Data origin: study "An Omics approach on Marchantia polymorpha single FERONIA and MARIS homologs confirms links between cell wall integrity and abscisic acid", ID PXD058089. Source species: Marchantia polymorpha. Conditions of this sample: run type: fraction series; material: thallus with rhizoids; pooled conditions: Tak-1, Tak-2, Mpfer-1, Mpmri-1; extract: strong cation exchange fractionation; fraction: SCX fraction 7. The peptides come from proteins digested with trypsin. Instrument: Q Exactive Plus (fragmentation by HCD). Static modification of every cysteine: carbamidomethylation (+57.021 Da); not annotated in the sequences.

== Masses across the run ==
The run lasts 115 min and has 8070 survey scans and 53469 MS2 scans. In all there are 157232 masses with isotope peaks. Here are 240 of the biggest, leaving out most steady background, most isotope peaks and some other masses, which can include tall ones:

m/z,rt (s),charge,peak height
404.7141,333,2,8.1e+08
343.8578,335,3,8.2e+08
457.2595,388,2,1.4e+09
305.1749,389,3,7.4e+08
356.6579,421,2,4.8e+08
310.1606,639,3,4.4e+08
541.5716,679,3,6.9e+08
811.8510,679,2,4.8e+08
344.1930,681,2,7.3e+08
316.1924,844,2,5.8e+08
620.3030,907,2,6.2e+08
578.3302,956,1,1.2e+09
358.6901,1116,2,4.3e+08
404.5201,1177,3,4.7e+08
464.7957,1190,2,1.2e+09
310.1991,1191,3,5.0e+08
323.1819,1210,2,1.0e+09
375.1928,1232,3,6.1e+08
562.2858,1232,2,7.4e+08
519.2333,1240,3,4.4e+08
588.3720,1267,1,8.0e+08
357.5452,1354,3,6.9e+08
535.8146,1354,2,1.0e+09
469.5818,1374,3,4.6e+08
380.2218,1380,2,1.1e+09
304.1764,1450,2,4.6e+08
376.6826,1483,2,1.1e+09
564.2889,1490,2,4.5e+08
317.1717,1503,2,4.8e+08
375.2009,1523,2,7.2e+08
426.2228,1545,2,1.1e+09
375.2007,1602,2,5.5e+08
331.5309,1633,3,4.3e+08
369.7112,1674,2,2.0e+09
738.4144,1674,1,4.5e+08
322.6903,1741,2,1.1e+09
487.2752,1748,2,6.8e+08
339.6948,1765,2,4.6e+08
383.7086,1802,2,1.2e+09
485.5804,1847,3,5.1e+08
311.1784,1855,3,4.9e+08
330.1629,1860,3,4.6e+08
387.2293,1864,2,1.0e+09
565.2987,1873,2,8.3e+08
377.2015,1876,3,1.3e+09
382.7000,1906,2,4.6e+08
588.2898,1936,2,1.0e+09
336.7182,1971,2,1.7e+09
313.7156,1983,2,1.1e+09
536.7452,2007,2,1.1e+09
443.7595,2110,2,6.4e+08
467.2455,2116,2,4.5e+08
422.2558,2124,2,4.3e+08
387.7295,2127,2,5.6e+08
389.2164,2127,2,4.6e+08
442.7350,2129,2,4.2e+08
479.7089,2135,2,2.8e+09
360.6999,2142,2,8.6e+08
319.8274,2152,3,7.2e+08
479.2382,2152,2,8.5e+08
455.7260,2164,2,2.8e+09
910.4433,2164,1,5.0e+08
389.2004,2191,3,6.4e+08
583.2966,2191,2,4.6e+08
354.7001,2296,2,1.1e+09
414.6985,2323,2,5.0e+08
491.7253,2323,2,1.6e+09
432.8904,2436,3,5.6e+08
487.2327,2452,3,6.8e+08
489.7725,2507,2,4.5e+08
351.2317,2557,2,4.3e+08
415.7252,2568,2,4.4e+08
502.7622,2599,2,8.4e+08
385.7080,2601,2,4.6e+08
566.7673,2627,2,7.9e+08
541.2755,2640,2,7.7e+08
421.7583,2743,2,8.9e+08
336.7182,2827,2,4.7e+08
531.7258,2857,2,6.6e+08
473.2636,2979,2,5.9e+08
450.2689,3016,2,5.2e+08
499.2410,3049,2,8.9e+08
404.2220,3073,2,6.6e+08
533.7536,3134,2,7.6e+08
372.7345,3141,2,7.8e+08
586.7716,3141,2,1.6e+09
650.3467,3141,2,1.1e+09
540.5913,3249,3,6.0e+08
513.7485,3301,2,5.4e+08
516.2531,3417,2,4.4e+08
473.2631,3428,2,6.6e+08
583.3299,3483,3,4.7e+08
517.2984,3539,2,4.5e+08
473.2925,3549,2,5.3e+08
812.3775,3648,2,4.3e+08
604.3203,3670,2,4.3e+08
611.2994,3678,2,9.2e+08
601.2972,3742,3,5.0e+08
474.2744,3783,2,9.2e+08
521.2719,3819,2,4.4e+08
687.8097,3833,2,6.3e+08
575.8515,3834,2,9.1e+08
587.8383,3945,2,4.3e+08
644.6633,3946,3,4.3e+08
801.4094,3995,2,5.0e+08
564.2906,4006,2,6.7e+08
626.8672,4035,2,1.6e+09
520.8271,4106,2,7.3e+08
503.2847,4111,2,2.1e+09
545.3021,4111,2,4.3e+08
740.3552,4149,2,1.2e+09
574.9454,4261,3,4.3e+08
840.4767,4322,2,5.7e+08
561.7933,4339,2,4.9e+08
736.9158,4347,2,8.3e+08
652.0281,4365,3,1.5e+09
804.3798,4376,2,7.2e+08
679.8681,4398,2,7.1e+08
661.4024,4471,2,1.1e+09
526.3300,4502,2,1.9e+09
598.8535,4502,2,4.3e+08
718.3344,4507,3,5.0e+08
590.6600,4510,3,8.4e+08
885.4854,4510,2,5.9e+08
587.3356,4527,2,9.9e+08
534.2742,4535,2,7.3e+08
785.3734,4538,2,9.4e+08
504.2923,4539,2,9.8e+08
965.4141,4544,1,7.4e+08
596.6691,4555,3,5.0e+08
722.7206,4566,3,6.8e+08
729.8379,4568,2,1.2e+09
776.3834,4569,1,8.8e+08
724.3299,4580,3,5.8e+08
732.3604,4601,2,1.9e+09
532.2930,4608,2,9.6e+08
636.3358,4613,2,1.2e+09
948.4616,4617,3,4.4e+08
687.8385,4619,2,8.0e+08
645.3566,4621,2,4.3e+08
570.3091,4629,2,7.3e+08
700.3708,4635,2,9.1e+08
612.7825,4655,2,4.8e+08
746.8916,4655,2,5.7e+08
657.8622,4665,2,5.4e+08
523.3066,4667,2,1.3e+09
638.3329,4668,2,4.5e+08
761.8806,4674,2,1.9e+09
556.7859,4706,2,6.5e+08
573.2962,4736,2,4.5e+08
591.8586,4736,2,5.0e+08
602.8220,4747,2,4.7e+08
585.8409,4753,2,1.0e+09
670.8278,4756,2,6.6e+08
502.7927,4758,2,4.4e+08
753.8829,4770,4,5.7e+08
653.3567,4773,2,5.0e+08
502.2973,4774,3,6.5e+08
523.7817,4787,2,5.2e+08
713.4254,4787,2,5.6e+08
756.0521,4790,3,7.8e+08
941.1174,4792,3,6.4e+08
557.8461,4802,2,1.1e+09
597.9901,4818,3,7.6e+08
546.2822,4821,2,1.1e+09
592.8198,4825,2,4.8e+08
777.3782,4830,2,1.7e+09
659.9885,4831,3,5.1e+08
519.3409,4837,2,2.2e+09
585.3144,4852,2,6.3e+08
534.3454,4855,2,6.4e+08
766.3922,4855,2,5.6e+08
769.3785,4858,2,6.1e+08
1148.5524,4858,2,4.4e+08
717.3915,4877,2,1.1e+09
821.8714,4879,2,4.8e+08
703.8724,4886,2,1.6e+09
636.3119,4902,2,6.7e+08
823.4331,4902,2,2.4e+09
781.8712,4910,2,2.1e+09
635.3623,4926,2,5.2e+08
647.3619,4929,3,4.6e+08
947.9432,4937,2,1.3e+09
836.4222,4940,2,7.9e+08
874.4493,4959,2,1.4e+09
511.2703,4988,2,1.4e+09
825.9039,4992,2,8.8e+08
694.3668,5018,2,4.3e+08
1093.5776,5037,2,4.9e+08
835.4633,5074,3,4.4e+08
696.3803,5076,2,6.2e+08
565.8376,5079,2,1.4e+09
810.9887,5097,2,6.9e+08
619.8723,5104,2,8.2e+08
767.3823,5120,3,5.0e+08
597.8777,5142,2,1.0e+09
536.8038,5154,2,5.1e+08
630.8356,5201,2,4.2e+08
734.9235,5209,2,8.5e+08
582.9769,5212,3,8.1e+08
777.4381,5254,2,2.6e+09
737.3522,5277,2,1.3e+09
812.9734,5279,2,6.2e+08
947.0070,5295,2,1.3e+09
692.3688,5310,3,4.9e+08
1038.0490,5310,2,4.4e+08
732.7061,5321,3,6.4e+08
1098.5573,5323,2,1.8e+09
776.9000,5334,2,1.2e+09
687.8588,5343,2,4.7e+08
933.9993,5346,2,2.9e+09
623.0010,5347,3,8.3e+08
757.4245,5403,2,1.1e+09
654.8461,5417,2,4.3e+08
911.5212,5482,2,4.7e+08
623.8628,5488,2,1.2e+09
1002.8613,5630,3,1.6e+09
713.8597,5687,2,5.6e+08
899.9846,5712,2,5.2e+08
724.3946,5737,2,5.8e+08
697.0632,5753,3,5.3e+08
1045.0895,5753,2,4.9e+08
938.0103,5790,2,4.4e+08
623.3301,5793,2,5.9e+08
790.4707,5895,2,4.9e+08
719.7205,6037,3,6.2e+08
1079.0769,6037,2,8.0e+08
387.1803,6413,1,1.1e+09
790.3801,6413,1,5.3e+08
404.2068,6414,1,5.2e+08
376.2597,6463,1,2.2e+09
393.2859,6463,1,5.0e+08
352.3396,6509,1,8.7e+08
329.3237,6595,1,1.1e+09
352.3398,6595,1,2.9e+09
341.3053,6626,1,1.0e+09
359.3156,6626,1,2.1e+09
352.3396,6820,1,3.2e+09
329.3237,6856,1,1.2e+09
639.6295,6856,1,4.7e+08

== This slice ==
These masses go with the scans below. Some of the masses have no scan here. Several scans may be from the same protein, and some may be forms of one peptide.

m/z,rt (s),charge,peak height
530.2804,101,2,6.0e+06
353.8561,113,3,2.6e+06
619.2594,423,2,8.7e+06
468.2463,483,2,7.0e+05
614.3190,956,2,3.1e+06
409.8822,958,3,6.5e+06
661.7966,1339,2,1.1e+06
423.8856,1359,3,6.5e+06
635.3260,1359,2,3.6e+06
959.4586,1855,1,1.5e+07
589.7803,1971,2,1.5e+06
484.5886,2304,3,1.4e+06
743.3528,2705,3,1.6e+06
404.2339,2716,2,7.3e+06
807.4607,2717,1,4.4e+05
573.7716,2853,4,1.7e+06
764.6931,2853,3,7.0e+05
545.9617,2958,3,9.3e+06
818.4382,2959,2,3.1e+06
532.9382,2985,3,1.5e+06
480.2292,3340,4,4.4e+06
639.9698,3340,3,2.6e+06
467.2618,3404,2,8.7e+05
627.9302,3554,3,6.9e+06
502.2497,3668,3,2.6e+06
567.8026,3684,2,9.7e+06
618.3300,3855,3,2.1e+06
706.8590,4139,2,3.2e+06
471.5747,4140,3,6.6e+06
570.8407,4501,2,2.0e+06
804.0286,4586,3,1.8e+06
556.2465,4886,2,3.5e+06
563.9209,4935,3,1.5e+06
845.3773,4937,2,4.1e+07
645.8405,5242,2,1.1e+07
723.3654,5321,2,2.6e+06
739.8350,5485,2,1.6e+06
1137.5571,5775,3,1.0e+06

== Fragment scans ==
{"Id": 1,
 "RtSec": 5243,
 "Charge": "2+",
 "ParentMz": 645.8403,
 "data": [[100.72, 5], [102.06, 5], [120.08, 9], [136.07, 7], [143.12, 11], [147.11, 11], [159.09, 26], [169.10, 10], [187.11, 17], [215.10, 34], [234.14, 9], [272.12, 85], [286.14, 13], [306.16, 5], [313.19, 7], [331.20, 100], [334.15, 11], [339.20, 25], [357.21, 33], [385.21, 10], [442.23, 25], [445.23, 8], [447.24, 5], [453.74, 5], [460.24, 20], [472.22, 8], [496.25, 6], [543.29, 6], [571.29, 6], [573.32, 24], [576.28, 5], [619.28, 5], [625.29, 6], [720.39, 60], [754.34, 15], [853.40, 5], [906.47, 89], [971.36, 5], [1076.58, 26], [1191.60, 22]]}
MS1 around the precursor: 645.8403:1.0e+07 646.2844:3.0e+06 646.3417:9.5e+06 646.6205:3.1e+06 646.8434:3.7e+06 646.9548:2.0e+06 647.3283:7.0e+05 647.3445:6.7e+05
Peak labels: 147.11: y1; 234.14: y2; 331.20: y3; 460.24: y4; 573.32: y5; 720.39: y6; 906.47: y7; 453.74: y7++; 1076.58: y9; 1191.60: y10; 215.10: b2; 272.12: b3; 385.21: b4; 571.29: b5; 313.19: y3-H2O; 442.23: y4-H2O; 445.23: y7-NH3++; 187.11: a2; 357.21: a4; 543.29: a5; 286.14: internal-DGL; 306.16: internal-WF-CO; 334.15: internal-WF; 447.24: internal-LWF; 472.22: internal-DGLW; 576.28: internal-WFIE; 102.06: imm(E); 120.08: imm(F); 159.09: imm(W)
Peptide: VDGLWFIEPSK
P(correct): 0.99

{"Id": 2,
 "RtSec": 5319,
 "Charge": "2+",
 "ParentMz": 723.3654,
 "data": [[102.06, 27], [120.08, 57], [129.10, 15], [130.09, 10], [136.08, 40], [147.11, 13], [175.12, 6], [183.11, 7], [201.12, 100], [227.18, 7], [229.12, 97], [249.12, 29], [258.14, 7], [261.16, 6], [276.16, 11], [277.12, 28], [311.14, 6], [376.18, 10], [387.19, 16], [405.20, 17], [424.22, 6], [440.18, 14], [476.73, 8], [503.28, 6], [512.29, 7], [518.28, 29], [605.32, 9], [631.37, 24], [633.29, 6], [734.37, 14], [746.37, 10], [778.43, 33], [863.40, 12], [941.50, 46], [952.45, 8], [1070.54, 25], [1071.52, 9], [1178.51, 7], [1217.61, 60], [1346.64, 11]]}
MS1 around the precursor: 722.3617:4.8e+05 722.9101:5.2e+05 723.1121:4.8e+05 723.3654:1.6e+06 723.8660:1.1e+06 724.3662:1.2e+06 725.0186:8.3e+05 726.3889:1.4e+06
Peak labels: 147.11: y1; 276.16: y2; 405.20: y3; 518.28: y4; 631.37: y5; 778.43: y6; 941.50: y7; 1070.54: y8; 1217.61: y9; 1346.64: y10; 229.12: b2; 376.18: b3; 129.10: y1-H2O; 130.09: y1-NH3; 258.14: y2-H2O; 387.19: y3-H2O; 201.12: a2; 227.18: internal-LL; 249.12: internal-EF-CO; 261.16: internal-FL; 277.12: internal-EF; 311.14: internal-YF; 424.22: internal-YFL; 440.18: internal-FEY; 503.28: internal-FLLE; 102.06: imm(E); 120.08: imm(F); 136.08: imm(Y)
Peptide: VEFEYFLLEEK
P(correct): 0.99

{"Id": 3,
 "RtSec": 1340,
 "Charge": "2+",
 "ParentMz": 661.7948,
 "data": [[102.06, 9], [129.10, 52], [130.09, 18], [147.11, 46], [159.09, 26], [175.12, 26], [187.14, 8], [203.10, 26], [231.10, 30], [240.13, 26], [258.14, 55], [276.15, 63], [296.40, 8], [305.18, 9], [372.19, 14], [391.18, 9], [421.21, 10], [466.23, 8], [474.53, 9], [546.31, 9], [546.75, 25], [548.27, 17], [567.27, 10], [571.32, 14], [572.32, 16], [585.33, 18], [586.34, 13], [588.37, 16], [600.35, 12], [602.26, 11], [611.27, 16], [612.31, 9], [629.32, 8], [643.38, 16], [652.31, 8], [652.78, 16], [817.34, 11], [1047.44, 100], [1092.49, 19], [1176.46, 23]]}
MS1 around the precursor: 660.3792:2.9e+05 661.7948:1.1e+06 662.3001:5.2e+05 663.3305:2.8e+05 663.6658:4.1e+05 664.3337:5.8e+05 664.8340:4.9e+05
Peak labels: 147.11: y1; 276.15: y2; 391.18: y3; 1092.49: y8; 546.75: y8++; 611.27: y9++; 231.10: b2; 1047.44: b8; 129.10: y1-H2O; 130.09: y1-NH3; 258.14: y2-H2O; 203.10: a2; 652.78: parent-H2O++; 102.06: imm(E); 159.09: imm(W)
Peptide: TEWTREEDEK
P(correct): 0.80

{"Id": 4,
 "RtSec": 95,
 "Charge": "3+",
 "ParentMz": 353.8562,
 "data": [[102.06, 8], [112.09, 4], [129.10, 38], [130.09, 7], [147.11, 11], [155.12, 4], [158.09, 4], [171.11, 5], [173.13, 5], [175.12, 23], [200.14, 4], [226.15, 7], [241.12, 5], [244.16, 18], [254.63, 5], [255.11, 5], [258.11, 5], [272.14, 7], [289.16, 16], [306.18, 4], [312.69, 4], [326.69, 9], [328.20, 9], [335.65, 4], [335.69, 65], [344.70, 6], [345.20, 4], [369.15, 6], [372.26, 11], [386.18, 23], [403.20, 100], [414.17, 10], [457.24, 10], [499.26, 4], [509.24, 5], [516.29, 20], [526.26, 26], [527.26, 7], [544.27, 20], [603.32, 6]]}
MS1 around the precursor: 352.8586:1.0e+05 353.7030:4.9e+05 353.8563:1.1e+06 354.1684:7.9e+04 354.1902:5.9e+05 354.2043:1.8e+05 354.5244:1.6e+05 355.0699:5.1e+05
Peak labels: 175.12: y1; 289.16: y2; 403.20: y3; 516.29: y4; 603.32: y5; 200.14: b2; 328.20: b3; 457.24: b4; 544.27: b5; 158.09: y1-NH3; 272.14: y2-NH3; 386.18: y3-NH3; 499.26: y4-NH3; 526.26: b5-H2O; 258.11: internal-QE; 102.06: imm(E); 112.09: imm(R-NH3)
Peptide: KAQESINNR
P(correct): 0.99

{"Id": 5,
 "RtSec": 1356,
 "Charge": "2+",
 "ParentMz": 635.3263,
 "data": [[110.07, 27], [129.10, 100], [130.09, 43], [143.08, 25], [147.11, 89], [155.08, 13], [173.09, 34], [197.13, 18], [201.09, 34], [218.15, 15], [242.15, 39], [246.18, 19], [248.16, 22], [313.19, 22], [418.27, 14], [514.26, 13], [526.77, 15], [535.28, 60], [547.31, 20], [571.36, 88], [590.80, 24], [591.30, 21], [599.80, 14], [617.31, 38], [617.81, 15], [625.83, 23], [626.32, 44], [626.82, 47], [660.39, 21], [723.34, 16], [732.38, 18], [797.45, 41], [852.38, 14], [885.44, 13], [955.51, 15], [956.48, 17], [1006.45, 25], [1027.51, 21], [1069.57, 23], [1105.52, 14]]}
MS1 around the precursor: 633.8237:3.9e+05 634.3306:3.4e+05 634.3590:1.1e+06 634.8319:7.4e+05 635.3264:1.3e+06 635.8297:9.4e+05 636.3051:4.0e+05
Peak labels: 147.11: y1; 246.18: y2; 418.27: y4; 547.31: y5; 660.39: y6; 797.45: y7; 955.51: y9; 1069.57: y10; 535.28: y10++; 599.80: y11++; 201.09: b2; 723.34: b7; 852.38: b8; 129.10: y1-H2O; 130.09: y1-NH3; 526.77: y10-NH3++; 590.80: y11-H2O++; 591.30: y11-NH3++; 1006.45: b10-H2O; 1105.52: b11-H2O; 173.09: a2; 626.32: parent-H2O++; 626.82: parent-NH3++; 110.07: imm(H)
Peptide: AENGTHLEATVK
P(correct): 0.99

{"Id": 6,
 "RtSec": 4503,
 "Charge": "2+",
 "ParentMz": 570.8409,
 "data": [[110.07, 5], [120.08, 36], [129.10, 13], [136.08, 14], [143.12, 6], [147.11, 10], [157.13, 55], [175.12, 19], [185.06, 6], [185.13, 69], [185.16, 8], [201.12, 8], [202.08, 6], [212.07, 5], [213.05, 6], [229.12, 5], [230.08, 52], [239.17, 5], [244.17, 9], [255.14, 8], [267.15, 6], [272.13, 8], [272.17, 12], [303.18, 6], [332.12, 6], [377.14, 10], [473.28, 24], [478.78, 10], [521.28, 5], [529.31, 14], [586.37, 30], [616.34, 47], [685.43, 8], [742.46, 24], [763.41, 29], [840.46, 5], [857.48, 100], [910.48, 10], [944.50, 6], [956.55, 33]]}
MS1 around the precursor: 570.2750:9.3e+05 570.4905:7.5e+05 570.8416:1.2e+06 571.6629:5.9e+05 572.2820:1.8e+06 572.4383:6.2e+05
Peak labels: 175.12: y1; 303.18: y2; 473.28: y4; 586.37: y5; 685.43: y6; 742.46: y7; 857.48: y8; 956.55: y9; 478.78: y9++; 185.13: b2; 840.46: y8-NH3; 157.13: a2; 272.13: internal-VN[+0.9840]G
Peptide: ALVN[+0.9840]GVLGIQR
P(correct): 0.99

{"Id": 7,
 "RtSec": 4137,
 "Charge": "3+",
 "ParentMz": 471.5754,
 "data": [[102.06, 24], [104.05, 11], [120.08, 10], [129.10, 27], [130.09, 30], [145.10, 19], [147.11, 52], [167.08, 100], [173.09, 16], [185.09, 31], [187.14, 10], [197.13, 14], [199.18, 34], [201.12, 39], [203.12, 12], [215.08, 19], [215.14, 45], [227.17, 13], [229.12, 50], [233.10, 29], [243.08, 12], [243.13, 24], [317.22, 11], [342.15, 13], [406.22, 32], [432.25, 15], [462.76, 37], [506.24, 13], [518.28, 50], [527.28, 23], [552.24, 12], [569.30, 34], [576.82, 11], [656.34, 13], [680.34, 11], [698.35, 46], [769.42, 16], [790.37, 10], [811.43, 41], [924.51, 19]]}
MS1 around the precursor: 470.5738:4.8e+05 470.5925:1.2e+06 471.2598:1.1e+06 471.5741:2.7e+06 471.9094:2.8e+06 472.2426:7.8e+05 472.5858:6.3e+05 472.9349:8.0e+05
Peak labels: 147.11: y1; 317.22: y3; 432.25: y4; 569.30: y5; 698.35: y6; 811.43: y7; 406.22: y7++; 924.51: y8; 462.76: y8++; 527.28: y9++; 576.82: y10++; 129.10: y1-H2O; 130.09: y1-NH3; 680.34: y6-H2O; 518.28: y9-H2O++; 243.08: b2-H2O; 342.15: b3-H2O; 102.06: a1; 233.10: a2; 199.18: internal-LL-CO; 201.12: internal-VE-CO; 215.14: internal-EL-CO; 227.17: internal-LL; 229.12: internal-VE; 243.13: internal-EL; 104.05: imm(M)
Peptide: EMVELLEHDAVK
P(correct): 0.99

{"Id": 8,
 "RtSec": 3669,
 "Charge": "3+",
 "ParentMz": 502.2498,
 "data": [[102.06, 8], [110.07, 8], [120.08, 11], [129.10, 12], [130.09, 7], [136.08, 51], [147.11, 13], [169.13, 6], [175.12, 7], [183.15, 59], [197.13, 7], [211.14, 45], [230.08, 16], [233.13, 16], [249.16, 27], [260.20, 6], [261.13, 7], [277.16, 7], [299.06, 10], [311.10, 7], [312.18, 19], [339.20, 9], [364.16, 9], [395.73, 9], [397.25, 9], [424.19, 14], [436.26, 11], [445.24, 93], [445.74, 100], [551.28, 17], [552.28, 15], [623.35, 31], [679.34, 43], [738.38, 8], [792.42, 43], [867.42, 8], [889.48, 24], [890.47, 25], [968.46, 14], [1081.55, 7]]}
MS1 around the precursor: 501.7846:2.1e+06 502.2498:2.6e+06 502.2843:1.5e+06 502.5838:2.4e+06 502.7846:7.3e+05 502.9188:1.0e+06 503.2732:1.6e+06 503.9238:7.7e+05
Peak labels: 147.11: y1; 260.20: y2; 397.25: y3; 623.35: y5; 312.18: y5++; 738.38: y6; 867.42: y7; 968.46: y8; 1081.55: y9; 277.16: b2; 424.19: b3; 129.10: y1-H2O; 130.09: y1-NH3; 249.16: a2; 364.16: internal-PEH; 102.06: imm(E); 110.07: imm(H); 136.08: imm(Y)
Peptide: LYM[+15.9949]LTEDPEHLK
P(correct): 0.99

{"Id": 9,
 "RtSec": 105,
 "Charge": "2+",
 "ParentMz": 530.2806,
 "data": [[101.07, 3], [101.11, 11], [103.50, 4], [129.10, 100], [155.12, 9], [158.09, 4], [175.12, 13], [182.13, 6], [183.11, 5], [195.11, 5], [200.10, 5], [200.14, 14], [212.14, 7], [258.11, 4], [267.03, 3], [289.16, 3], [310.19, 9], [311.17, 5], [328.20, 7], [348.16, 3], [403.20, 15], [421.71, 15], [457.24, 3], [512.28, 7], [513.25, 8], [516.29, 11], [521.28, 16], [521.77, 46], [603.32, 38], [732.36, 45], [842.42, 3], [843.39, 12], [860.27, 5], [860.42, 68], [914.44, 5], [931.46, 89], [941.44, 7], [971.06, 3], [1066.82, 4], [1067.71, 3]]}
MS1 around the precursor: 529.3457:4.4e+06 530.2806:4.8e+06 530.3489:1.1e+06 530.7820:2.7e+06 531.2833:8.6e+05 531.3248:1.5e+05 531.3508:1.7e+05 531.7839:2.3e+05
The same neutral mass as scan 4, in a different charge state and at about the same time. Recurring here: that scan's b2, b3, b4, y1, y2, y3, y4 and y5.
Peak labels: 175.12: y1; 289.16: y2; 403.20: y3; 516.29: y4; 603.32: y5; 732.36: y6; 860.42: y7; 931.46: y8; 200.14: b2; 328.20: b3; 457.24: b4; 158.09: y1-NH3; 842.42: y7-H2O; 843.39: y7-NH3; 421.71: y7-H2O++; 914.44: y8-NH3; 182.13: b2-H2O; 183.11: b2-NH3; 310.19: b3-H2O; 311.17: b3-NH3; 101.11: a1; 521.28: parent-H2O++; 521.77: parent-NH3++; 200.10: internal-AQ; 258.11: internal-QE; 101.07: imm(Q)
Peptide: KAQESINNR
P(correct): 0.99

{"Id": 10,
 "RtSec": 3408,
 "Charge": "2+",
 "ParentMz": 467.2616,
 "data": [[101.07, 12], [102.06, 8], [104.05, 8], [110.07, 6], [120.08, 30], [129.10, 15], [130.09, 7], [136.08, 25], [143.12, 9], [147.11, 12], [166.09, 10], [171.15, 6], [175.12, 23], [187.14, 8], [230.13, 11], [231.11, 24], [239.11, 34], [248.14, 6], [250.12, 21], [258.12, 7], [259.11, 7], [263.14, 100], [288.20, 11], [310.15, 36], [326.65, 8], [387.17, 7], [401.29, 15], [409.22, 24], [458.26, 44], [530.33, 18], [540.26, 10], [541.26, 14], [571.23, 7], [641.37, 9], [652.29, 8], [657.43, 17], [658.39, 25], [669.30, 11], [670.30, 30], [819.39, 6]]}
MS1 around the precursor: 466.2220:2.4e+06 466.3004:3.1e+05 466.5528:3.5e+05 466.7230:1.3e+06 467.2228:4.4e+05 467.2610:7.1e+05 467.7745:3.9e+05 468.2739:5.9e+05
Peak labels: 175.12: y1; 288.20: y2; 401.29: y3; 530.33: y4; 658.39: y5; 258.12: b2-H2O; 259.11: b2-NH3; 387.17: b3-NH3; 101.07: a1; 248.14: a2; 458.26: parent-H2O++; 102.06: imm(E); 120.08: imm(F)
Peptide: QFQELLR
P(correct): 0.99

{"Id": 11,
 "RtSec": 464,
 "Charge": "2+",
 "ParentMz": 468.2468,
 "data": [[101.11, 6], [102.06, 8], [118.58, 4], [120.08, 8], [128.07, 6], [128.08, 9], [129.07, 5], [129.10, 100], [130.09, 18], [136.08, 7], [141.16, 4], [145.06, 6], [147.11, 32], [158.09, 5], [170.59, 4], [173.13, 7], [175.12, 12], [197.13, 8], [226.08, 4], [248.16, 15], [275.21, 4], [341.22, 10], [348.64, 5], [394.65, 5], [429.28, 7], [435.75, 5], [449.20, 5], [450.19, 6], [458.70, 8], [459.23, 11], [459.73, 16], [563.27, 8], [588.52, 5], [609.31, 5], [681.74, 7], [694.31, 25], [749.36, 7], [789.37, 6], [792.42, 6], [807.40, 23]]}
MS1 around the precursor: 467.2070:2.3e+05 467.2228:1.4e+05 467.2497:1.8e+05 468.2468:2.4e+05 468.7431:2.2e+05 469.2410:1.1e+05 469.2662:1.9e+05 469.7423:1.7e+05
Peak labels: 147.11: y1; 248.16: y2; 563.27: y5; 694.31: y6; 807.40: y7; 129.10: y1-H2O; 130.09: y1-NH3; 101.11: a1; 459.73: parent-NH3++; 102.06: imm(E)
Peptide: KLMEGETK
P(correct): 0.99

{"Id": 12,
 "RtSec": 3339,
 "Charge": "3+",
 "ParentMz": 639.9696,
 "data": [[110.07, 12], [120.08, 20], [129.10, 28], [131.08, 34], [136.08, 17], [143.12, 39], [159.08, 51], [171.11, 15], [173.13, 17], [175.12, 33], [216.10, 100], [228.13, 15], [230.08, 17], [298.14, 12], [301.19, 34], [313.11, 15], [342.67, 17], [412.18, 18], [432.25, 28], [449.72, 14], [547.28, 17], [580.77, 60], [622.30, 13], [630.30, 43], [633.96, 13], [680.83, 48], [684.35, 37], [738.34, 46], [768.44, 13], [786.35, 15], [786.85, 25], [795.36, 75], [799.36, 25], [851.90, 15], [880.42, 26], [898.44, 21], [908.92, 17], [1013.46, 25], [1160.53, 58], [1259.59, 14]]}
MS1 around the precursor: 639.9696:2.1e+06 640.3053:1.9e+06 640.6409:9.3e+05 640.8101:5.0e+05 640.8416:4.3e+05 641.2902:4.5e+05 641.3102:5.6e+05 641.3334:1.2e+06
Peak labels: 175.12: y1; 432.25: y3; 547.28: y4; 684.35: y5; 342.67: y5++; 799.36: y6; 898.44: y7; 449.72: y7++; 1013.46: y8; 1160.53: y9; 580.77: y9++; 1259.59: y10; 630.30: y10++; 680.83: y11++; 738.34: y12++; 795.36: y13++; 851.90: y14++; 880.42: y15++; 908.92: y16++; 159.08: b2; 216.10: b3; 786.35: y13-H2O++; 786.85: y13-NH3++; 131.08: a2; 633.96: parent-H2O+++; 143.12: internal-GL-CO; 171.11: internal-GL; 228.13: internal-LN; 230.08: internal-ND; 110.07: imm(H); 120.08: imm(F)
Peptide: TGGLNDTVFDVDHDKER
P(correct): 0.99

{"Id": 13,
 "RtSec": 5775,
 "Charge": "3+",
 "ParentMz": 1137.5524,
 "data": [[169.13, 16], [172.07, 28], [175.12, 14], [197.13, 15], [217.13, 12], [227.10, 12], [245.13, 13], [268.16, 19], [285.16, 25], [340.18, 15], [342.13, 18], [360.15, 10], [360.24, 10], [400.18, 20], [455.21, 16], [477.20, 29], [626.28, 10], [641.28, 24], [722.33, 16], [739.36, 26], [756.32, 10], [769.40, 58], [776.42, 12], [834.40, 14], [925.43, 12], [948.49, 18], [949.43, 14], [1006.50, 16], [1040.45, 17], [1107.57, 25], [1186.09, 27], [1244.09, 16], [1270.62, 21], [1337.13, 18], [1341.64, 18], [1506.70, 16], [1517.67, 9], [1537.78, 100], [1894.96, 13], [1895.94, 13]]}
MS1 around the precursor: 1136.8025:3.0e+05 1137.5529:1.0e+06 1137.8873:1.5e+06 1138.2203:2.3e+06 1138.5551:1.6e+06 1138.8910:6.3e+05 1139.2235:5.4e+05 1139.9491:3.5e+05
Peak labels: 175.12: y1; 360.24: y3; 776.42: y7; 1006.50: y9; 1107.57: y10; 1270.62: y11; 1341.64: y12; 1537.78: y14; 769.40: y14++; 1894.96: y17; 1186.09: y21++; 172.07: b2; 285.16: b3; 400.18: b4; 626.28: b6; 739.36: b7; 925.43: b8; 1040.45: b9; 722.33: b7-NH3; 169.13: internal-PV-CO; 197.13: internal-PV; 217.13: internal-PF-CO; 227.10: internal-PE; 245.13: internal-PF; 268.16: internal-PVA; 340.18: internal-PEI; 342.13: internal-DPE; 360.15: internal-DPF; 455.21: internal-IDPE; 477.20: internal-DPYT
Peptide: NGIDPEIWDPYTDPFIPVAYTTESVTEGKR
P(correct): 0.99

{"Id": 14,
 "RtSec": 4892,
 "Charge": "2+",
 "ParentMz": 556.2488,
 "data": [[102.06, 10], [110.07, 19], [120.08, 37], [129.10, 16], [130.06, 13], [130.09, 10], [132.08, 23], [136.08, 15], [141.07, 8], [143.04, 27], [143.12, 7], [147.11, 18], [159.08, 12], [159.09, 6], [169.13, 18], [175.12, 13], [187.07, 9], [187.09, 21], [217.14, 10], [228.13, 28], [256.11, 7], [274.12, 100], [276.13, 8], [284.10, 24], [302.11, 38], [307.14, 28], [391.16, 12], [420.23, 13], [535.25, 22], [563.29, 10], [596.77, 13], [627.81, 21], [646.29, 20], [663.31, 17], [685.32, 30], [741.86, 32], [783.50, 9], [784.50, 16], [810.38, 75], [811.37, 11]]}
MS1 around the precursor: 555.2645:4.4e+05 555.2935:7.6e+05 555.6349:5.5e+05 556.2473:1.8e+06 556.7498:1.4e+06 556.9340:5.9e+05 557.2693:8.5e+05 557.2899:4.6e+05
Peak labels: 147.11: y1; 307.14: y2; 420.23: y3; 535.25: y4; 663.31: y5; 810.38: y6; 302.11: b2; 129.10: y1-H2O; 130.09: y1-NH3; 646.29: y5-NH3; 284.10: b2-H2O; 274.12: a2; 276.13: internal-FQ; 391.16: internal-FQD; 120.08: imm(F); 159.09: imm(W)
Peptide: DWFQDLCK
P(correct): 0.99

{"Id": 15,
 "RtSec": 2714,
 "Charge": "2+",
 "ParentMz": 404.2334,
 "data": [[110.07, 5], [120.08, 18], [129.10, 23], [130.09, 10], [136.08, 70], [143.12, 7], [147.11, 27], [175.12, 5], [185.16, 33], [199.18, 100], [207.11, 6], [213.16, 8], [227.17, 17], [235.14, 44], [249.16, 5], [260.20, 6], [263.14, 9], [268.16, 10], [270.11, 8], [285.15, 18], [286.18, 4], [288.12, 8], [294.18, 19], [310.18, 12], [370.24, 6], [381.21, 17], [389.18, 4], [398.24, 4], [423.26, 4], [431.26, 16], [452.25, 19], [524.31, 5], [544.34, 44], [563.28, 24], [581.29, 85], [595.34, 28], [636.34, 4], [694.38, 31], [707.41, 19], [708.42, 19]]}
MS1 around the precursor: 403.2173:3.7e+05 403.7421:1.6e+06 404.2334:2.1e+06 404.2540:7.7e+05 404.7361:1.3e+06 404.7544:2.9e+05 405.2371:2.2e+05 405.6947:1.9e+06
Peak labels: 147.11: y1; 294.18: y2; 381.21: y3; 452.25: y4; 581.29: y5; 694.38: y6; 227.17: b2; 129.10: y1-H2O; 130.09: y1-NH3; 563.28: y5-H2O; 199.18: a2; 270.11: internal-EAS-H2O; 288.12: internal-EAS; 120.08: imm(F)
Peptide: LIEASFK
P(correct): 0.99

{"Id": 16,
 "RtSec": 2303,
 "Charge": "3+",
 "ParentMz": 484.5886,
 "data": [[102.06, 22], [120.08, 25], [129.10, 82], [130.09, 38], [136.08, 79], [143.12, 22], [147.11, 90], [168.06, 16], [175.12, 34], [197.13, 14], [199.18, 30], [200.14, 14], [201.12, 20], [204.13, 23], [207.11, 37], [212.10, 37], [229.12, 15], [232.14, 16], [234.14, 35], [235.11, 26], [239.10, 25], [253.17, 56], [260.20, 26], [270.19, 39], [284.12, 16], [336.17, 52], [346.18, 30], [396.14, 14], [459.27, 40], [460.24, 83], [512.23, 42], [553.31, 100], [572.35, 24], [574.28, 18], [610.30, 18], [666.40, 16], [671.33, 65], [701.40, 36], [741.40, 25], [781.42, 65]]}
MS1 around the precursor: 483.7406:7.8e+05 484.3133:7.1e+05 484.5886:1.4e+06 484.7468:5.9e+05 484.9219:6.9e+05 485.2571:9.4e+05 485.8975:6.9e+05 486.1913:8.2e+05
Peak labels: 147.11: y1; 234.14: y2; 460.24: y4; 574.28: y5; 671.33: y6; 336.17: y6++; 270.19: b2; 553.31: b5; 781.42: b7; 129.10: y1-H2O; 130.09: y1-NH3; 253.17: b2-NH3; 175.12: b3-H2O++; 201.12: internal-ID-CO; 212.10: internal-PN; 229.12: internal-ID; 284.12: internal-PGE; 512.23: internal-PGEID; 102.06: imm(E)
Peptide: LRPGEIDPNPESK
P(correct): 0.99

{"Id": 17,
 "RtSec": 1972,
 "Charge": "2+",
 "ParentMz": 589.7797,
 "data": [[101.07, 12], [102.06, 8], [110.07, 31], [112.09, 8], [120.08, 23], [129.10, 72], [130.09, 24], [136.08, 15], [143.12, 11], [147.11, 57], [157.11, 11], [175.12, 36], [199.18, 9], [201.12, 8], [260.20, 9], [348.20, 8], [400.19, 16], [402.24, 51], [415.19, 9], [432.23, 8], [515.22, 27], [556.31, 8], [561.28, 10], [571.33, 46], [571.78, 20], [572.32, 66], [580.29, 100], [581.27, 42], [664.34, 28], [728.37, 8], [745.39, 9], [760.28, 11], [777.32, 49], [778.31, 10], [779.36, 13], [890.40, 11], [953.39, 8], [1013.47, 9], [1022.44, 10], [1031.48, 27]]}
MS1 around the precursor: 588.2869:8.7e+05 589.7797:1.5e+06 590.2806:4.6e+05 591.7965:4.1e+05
Peak labels: 175.12: y1; 402.24: y3; 664.34: y5; 779.36: y6; 1022.44: y8; 400.19: b3; 515.22: b4; 777.32: b6; 890.40: b7; 157.11: y1-H2O; 760.28: b6-NH3; 581.27: parent-NH3++; 101.07: imm(Q); 112.09: imm(R-NH3); 120.08: imm(F)
Peptide: RQDDFDLNR
P(correct): 0.99

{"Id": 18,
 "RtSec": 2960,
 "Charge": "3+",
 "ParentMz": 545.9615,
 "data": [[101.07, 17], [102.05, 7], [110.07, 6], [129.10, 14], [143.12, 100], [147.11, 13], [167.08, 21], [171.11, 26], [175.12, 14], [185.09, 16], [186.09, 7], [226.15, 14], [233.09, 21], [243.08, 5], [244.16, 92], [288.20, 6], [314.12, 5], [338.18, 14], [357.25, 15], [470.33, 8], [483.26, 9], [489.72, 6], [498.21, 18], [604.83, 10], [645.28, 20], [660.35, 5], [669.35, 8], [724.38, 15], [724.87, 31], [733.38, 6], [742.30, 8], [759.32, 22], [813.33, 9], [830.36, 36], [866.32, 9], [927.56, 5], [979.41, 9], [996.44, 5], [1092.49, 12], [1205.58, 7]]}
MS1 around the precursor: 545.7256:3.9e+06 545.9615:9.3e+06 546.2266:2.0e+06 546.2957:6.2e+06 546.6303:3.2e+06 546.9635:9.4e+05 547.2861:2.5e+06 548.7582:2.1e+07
Peak labels: 147.11: y1; 244.16: y2; 357.25: y3; 470.33: y4; 927.56: y8; 604.83: y11++; 669.35: y12++; 733.38: y13++; 171.11: b2; 129.10: y1-H2O; 226.15: y2-H2O; 660.35: y12-H2O++; 724.38: y13-H2O++; 724.87: y13-NH3++; 143.12: a2; 101.07: imm(Q); 102.05: imm(E); 110.07: imm(H)
Peptide: AVQESGHNTEIILPK
P(correct): 0.99

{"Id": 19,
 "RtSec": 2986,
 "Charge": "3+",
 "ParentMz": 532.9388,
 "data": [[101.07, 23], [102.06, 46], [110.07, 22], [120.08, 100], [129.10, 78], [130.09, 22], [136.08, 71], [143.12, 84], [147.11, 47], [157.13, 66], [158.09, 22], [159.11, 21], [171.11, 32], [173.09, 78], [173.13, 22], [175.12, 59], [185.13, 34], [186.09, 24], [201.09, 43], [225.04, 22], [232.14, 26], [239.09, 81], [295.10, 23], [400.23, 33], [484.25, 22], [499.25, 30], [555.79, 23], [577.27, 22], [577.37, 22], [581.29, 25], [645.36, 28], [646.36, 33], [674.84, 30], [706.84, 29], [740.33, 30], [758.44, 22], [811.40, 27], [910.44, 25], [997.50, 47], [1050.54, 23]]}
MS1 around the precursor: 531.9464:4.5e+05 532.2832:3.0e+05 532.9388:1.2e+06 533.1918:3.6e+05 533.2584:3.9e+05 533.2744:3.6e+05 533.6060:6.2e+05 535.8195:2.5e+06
Peak labels: 147.11: y1; 645.36: y5; 758.44: y6; 1050.54: y8; 706.84: y11++; 185.13: b2; 129.10: y1-H2O; 130.09: y1-NH3; 581.29: y9-NH3++; 674.84: y11-CH4SO++; 157.13: a2; 499.25: internal-DNIR; 101.07: imm(Q); 102.06: imm(E); 136.08: imm(Y)
Peptide: LASM[+15.9949]QYELDNIRK
P(correct): 0.90

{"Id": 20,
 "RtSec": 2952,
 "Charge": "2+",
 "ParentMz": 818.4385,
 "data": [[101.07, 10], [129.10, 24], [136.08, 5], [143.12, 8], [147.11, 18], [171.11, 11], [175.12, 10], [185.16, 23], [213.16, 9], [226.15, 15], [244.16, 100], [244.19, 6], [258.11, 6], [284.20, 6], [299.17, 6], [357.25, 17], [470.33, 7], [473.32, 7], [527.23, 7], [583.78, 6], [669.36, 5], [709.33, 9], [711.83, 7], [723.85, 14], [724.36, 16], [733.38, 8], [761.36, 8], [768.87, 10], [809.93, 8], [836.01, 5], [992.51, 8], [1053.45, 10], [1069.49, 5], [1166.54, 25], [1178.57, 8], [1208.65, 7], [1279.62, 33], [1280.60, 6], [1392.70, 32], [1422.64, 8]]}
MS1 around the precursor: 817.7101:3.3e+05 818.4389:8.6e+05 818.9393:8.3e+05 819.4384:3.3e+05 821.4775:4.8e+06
The same neutral mass as scan 18, at another charge and at about the same time. Recurring here: scan 18's b2, y1, y2, y3, y4, y12++ and y13++.
Peak labels: 147.11: y1; 244.16: y2; 357.25: y3; 470.33: y4; 1208.65: y11; 669.36: y12++; 733.38: y13++; 171.11: b2; 299.17: b3; 709.33: b7; 1053.45: b10; 527.23: b10++; 1166.54: b11; 583.78: b11++; 1279.62: b12; 1392.70: b13; 129.10: y1-H2O; 226.15: y2-H2O; 143.12: a2; 809.93: parent-NH3++; 258.11: internal-QE; 101.07: imm(Q)
Peptide: AVQESGHNTEIILPK
P(correct): 0.99

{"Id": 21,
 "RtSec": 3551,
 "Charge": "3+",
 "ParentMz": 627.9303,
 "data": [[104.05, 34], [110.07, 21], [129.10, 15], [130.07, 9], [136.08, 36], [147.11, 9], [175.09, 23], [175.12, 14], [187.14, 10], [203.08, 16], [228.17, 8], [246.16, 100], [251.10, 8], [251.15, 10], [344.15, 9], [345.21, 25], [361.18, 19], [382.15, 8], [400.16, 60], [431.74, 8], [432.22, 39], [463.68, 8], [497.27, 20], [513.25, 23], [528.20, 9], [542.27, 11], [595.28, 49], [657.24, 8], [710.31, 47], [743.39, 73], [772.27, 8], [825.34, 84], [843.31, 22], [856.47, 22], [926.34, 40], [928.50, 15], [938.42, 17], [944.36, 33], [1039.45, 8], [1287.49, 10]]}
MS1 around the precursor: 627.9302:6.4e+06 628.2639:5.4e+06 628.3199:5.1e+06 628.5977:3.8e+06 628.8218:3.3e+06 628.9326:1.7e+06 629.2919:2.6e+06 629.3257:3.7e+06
Peak labels: 175.12: y1; 246.16: y2; 361.18: y3; 432.22: y4; 595.28: y5; 710.31: y6; 825.34: y7; 938.42: y8; 203.08: b2; 528.20: b5; 657.24: b6; 772.27: b7; 843.31: b8; 944.36: b9; 1287.49: b12; 926.34: b9-H2O; 463.68: b9-H2O++; 175.09: a2; 104.05: imm(M); 110.07: imm(H); 136.08: imm(Y)
Peptide: MAMGHEDATLDDYADAR
P(correct): 0.99

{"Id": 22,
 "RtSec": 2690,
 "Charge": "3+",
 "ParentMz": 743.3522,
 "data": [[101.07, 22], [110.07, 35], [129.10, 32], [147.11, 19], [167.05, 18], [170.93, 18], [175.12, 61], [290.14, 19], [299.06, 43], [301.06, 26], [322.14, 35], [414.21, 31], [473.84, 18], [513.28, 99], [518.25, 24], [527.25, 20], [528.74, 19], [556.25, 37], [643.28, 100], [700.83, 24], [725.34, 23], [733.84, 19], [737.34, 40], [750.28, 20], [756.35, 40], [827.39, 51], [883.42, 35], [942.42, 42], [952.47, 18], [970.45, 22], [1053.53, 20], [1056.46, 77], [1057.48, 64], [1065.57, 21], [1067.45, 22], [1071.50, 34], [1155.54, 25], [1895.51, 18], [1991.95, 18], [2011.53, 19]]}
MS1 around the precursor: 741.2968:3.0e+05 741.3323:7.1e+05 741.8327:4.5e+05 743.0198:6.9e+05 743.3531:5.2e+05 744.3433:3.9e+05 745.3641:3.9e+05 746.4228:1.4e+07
Peak labels: 175.12: y1; 290.14: y2; 556.25: y4; 643.28: y5; 322.14: y5++; 756.35: y6; 827.39: y7; 942.42: y8; 1056.46: y9; 528.74: y9++; 1155.54: y10; 700.83: y13++; 414.21: b3; 513.28: b4; 883.42: b8; 970.45: b9; 1071.50: b10; 527.25: b10-H2O++; 101.07: imm(Q); 110.07: imm(H)
Peptide: RQEVPSEGSTVNDAISHEDR via the M+2 peak
P(correct): 0.99

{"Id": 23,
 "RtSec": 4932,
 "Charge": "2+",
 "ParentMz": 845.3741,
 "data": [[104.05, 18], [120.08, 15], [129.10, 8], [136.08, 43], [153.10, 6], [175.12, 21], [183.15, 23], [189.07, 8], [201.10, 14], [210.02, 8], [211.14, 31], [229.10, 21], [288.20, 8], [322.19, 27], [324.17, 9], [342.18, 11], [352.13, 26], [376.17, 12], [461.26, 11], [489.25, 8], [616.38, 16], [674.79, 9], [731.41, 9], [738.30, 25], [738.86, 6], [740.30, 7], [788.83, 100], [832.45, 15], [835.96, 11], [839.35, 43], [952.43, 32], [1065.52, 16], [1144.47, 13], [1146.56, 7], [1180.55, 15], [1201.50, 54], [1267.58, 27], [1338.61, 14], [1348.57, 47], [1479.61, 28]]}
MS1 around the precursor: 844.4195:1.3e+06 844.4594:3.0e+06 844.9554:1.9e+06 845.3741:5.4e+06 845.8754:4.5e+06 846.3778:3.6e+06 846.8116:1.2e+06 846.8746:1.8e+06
Peak labels: 175.12: y1; 322.19: y2; 839.35: y7; 1065.52: y9; 1180.55: y10; 1267.58: y11; 1338.61: y12; 189.07: b2; 352.13: b3; 952.43: b9; 104.05: imm(M); 120.08: imm(F); 136.08: imm(Y)
Peptide: MGYASDLLTGEDDFR
P(correct): 0.99

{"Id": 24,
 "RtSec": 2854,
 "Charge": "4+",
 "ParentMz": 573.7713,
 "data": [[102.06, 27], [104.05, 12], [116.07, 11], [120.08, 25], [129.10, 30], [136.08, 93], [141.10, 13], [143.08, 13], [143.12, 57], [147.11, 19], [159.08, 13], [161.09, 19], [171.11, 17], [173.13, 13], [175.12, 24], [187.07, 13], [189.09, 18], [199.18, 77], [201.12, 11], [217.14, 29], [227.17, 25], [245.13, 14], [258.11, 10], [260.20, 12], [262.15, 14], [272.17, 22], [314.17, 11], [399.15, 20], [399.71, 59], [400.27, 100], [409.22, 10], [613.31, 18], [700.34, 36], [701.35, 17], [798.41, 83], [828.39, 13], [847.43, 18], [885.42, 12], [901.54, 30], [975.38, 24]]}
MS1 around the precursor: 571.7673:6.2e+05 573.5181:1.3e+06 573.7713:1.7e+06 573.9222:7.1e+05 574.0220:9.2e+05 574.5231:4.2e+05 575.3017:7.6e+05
Peak labels: 147.11: y1; 400.27: y3; 701.35: y6; 798.41: y7; 399.71: y7++; 227.17: b2; 129.10: y1-H2O; 199.18: a2; 143.08: internal-AA; 159.08: internal-DA-CO; 187.07: internal-DA; 258.11: internal-DAA; 399.15: internal-PADD; 102.06: imm(E); 136.08: imm(Y)
Peptide: LLDAACAKDENYEPADDPRK via the M+1 peak
P(correct): 0.90

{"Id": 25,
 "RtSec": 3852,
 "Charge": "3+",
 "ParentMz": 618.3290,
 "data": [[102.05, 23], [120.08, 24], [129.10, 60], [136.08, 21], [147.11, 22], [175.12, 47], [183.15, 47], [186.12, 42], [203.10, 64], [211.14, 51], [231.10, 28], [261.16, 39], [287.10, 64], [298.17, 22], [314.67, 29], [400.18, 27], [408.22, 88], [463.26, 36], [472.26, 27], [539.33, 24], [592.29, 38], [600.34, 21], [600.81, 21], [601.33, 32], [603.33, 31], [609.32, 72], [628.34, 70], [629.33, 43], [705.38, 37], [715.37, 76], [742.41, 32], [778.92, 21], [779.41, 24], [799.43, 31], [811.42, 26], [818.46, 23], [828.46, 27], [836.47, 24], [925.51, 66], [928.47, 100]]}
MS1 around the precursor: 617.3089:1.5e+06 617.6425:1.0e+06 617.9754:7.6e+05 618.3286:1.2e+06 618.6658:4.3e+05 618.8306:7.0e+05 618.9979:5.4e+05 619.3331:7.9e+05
Peak labels: 175.12: y1; 628.34: y5; 314.67: y5++; 715.37: y6; 828.46: y7; 925.51: y8; 463.26: y8++; 629.33: b5; 742.41: b6; 799.43: b7; 928.47: b8; 601.33: a5; 298.17: internal-PLS; 102.05: imm(E)
Peptide: TREEIIGEPLSPQEVR
P(correct): 0.99

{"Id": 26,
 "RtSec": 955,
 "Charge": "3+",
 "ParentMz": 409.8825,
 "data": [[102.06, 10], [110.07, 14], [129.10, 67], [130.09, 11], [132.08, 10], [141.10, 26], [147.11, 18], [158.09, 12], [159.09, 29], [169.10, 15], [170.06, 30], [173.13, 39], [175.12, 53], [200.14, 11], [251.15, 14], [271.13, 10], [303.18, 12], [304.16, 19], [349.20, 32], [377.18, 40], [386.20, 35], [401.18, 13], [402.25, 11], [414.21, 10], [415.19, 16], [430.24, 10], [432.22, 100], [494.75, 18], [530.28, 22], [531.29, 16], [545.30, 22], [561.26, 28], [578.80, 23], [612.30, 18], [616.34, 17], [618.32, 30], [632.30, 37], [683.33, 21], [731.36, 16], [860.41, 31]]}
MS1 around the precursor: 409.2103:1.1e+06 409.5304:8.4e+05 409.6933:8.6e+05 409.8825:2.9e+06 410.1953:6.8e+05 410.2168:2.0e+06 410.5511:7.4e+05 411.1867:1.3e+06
Peak labels: 175.12: y1; 304.16: y2; 432.22: y3; 545.30: y4; 616.34: y5; 731.36: y6; 860.41: y7; 494.75: y8++; 530.28: y9++; 578.80: y10++; 386.20: y10+++; 169.10: b2; 612.30: b6; 683.33: b7; 158.09: y1-NH3; 414.21: y3-H2O; 415.19: y3-NH3; 141.10: a2; 200.14: internal-AK; 102.06: imm(E)
Peptide: APAKEDAIQER
P(correct): 0.99

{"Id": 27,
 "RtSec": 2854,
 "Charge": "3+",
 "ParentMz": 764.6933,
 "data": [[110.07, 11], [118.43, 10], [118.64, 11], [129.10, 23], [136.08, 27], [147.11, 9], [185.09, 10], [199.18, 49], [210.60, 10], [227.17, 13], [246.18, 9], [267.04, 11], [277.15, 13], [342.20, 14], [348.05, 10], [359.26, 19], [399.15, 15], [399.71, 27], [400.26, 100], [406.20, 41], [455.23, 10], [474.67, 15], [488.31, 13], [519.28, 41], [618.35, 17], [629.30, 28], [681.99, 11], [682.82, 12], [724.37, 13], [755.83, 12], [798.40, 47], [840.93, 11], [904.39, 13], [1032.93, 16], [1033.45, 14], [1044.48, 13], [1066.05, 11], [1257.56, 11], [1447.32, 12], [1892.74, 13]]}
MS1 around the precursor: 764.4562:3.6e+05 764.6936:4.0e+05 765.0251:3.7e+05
Peak labels: 147.11: y1; 400.26: y3; 798.40: y7; 399.71: y7++; 904.39: y15++; 227.17: b2; 342.20: b3; 682.82: b12++; 129.10: y1-H2O; 455.23: y8-H2O++; 199.18: a2; 399.15: internal-PADD; 136.08: imm(Y)
Peptide: LLDAACAKDENYEPADDPRK via the M+1 peak
P(correct): 0.90

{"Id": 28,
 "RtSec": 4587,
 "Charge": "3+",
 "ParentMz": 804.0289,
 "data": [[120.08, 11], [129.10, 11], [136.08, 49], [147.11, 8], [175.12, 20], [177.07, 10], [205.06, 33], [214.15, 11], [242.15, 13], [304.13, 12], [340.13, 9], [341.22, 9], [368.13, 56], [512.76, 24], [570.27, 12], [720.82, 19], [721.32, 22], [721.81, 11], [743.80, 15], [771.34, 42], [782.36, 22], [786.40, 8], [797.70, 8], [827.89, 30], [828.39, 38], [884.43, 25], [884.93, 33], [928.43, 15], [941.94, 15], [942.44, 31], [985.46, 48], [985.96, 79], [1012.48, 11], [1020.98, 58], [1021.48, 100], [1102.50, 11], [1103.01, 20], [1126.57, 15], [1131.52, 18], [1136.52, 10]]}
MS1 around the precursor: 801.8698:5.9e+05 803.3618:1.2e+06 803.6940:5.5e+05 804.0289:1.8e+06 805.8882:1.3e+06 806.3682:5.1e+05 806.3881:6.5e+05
Peak labels: 175.12: y1; 512.76: y9++; 570.27: y10++; 720.82: y13++; 771.34: y14++; 827.89: y15++; 884.43: y16++; 941.94: y17++; 985.46: y18++; 1020.98: y19++; 1102.50: y20++; 205.06: b2; 368.13: b3; 304.13: b3-CH4SO; 177.07: a2; 340.13: a3; 120.08: imm(F); 136.08: imm(Y); 721.32: y13++ iso1; 828.39: y15++ iso1; 884.93: y16++ iso1; 942.44: y17++ iso1; 985.96: y18++ iso1; 1021.48: y19++ iso1; 1103.01: y20++ iso1
Peptide: M[+15.9949]GYASDLLTGEDDFREGTSATR via the M+2 peak
P(correct): 0.99

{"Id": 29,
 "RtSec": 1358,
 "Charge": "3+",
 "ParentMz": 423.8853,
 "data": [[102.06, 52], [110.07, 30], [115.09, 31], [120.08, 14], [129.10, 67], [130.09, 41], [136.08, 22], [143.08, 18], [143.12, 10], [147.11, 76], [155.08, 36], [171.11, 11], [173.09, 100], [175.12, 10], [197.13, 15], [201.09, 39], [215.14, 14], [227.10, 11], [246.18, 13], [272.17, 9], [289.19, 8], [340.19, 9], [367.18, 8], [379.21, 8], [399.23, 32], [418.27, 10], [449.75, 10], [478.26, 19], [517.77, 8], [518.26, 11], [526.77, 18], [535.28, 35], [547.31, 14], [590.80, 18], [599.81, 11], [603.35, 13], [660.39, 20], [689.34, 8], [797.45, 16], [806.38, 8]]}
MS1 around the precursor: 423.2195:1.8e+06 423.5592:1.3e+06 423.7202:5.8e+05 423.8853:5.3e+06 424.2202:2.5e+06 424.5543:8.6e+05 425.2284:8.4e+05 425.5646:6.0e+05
Same neutral mass as scan 5, in a different charge state and at about the same time. Shared peaks include that scan's y1, y2, y4, y5, y6, y7, y10++ and y11++.
Peak labels: 147.11: y1; 246.18: y2; 418.27: y4; 547.31: y5; 660.39: y6; 797.45: y7; 399.23: y7++; 449.75: y8++; 478.26: y9++; 535.28: y10++; 599.81: y11++; 201.09: b2; 129.10: y1-H2O; 130.09: y1-NH3; 526.77: y10-NH3++; 590.80: y11-H2O++; 173.09: a2; 102.06: imm(E); 110.07: imm(H)
Peptide: AENGTHLEATVK
P(correct): 0.99

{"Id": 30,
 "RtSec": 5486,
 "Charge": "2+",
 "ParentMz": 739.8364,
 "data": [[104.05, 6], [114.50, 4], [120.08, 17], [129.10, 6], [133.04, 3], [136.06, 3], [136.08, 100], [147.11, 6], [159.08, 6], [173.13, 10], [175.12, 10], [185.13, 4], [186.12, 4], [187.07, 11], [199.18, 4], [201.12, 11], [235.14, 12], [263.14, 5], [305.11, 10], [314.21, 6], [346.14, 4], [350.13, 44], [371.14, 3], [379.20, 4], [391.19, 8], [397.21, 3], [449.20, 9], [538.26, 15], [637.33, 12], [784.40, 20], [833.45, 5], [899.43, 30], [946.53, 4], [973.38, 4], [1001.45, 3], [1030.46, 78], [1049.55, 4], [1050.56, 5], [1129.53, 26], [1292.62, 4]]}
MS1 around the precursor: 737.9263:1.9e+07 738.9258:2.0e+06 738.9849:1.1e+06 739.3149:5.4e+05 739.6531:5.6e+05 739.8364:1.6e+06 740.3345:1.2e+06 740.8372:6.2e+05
Peak labels: 175.12: y1; 391.19: y3; 538.26: y4; 637.33: y5; 784.40: y6; 899.43: y7; 1030.46: y8; 1129.53: y9; 187.07: b2; 350.13: b3; 449.20: b4; 159.08: a2; 235.14: internal-YV-CO; 263.14: internal-YV; 346.14: internal-VMD; 104.05: imm(M); 120.08: imm(F); 136.08: imm(Y)
Peptide: DAYVMDFVFSER
P(correct): 0.99

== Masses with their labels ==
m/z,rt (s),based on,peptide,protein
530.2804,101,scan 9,KAQESINNR,Ribosomal protein eL8/eL30/eS12/Gadd45 domain-containing protein (A0A176WNZ1)
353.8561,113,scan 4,KAQESINNR,Ribosomal protein eL8/eL30/eS12/Gadd45 domain-containing protein (A0A176WNZ1)
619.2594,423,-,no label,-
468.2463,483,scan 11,KLMEGETK,Uncharacterized protein (A0AAF6ANL3)
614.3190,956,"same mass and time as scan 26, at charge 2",APAKEDAIQER,Uncharacterized protein (A0AAF6ANL3)
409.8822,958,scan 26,APAKEDAIQER,Uncharacterized protein (A0AAF6ANL3)
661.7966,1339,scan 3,TEWTREEDEK (uncertain),"Uncharacterized protein (A0AAF6ANL3), if the peptide is right"
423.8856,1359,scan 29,AENGTHLEATVK,starch synthase (A0A176WHZ6)
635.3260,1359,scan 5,AENGTHLEATVK,starch synthase (A0A176WHZ6)
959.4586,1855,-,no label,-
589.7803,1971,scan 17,RQDDFDLNR,RAP domain-containing protein (A0A176VXB7)
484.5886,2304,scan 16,LRPGEIDPNPESK,Uncharacterized protein (A0AAF6ANL3)
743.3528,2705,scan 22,RQEVPSEGSTVNDAISHEDR via the M+2 peak,starch synthase (A0A176WHZ6)
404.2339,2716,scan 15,LIEASFK,Uncharacterized protein (A0AAF6ANL3)
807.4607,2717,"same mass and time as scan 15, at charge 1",LIEASFK,Uncharacterized protein (A0AAF6ANL3)
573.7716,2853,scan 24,LLDAACAKDENYEPADDPRK via the M+1 peak,Uncharacterized protein (A0AAF6ANL3)
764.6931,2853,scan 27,LLDAACAKDENYEPADDPRK via the M+1 peak,Uncharacterized protein (A0AAF6ANL3)
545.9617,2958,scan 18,AVQESGHNTEIILPK,starch synthase (A0A176WHZ6)
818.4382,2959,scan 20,AVQESGHNTEIILPK,starch synthase (A0A176WHZ6)
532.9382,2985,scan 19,LASM[+15.9949]QYELDNIRK,Uncharacterized protein (A0AAF6ANL3)
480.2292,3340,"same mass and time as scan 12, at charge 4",TGGLNDTVFDVDHDKER,starch synthase (A0A176WHZ6)
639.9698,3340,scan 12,TGGLNDTVFDVDHDKER,starch synthase (A0A176WHZ6)
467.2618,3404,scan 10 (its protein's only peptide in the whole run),QFQELLR,Essential protein Yae1 N-terminal domain-containing protein (A0A176W8T1) (rests on one peptide)
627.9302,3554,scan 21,MAMGHEDATLDDYADAR,Uncharacterized protein (A0AAF6ANL3)
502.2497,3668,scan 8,LYM[+15.9949]LTEDPEHLK,Uncharacterized protein (A0A176VLM9)
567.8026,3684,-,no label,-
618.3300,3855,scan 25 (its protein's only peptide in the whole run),TREEIIGEPLSPQEVR,CRM domain-containing protein (A0A176WH21) (rests on one peptide)
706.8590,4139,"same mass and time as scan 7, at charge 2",EMVELLEHDAVK,Uncharacterized protein (A0AAF6ANL3)
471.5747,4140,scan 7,EMVELLEHDAVK,Uncharacterized protein (A0AAF6ANL3)
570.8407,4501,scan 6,ALVN[+0.9840]GVLGIQR,Uncharacterized protein (A0A176VLM9)
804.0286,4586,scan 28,M[+15.9949]GYASDLLTGEDDFREGTSATR via the M+2 peak,Uncharacterized protein (A0AAF6ANL3)
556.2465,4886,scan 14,DWFQDLCK,starch synthase (A0A176WHZ6)
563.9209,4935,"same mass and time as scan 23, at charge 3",MGYASDLLTGEDDFR,Uncharacterized protein (A0AAF6ANL3)
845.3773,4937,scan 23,MGYASDLLTGEDDFR,Uncharacterized protein (A0AAF6ANL3)
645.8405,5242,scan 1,VDGLWFIEPSK,starch synthase (A0A176WHZ6)
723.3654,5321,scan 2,VEFEYFLLEEK,starch synthase (A0A176WHZ6)
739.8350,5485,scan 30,DAYVMDFVFSER,starch synthase (A0A176WHZ6)
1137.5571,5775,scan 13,NGIDPEIWDPYTDPFIPVAYTTESVTEGKR,starch synthase (A0A176WHZ6)

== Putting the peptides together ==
- Scans 1, 2, 5, 12, 13, 14, 18, 20, 22, 29 and 30: 9 peptides of starch synthase (AXG93_4085s1320, A0A176WHZ6). These scans cover residues 112-131, 364-374, 434-444, 632-643, 647-658, 716-730, 904-933, 1061-1077 and 1114-1121 of its 1161 residues.
- Scans 6 and 8: 2 peptides of Uncharacterized protein (AXG93_138s1050, A0A176VLM9). These scans cover residues 301-312 and 438-448 of its 918 residues.
- Scans 7, 11, 15, 16, 19, 21, 23, 24, 26, 27 and 28: 10 peptides of Uncharacterized protein (Mp_1g10310, A0AAF6ANL3). These scans cover residues 102-134, 313-334, 579-590, 645-661, 689-708, 734-740 and 843-853 of its 954 residues. Scan 3 may belong here too.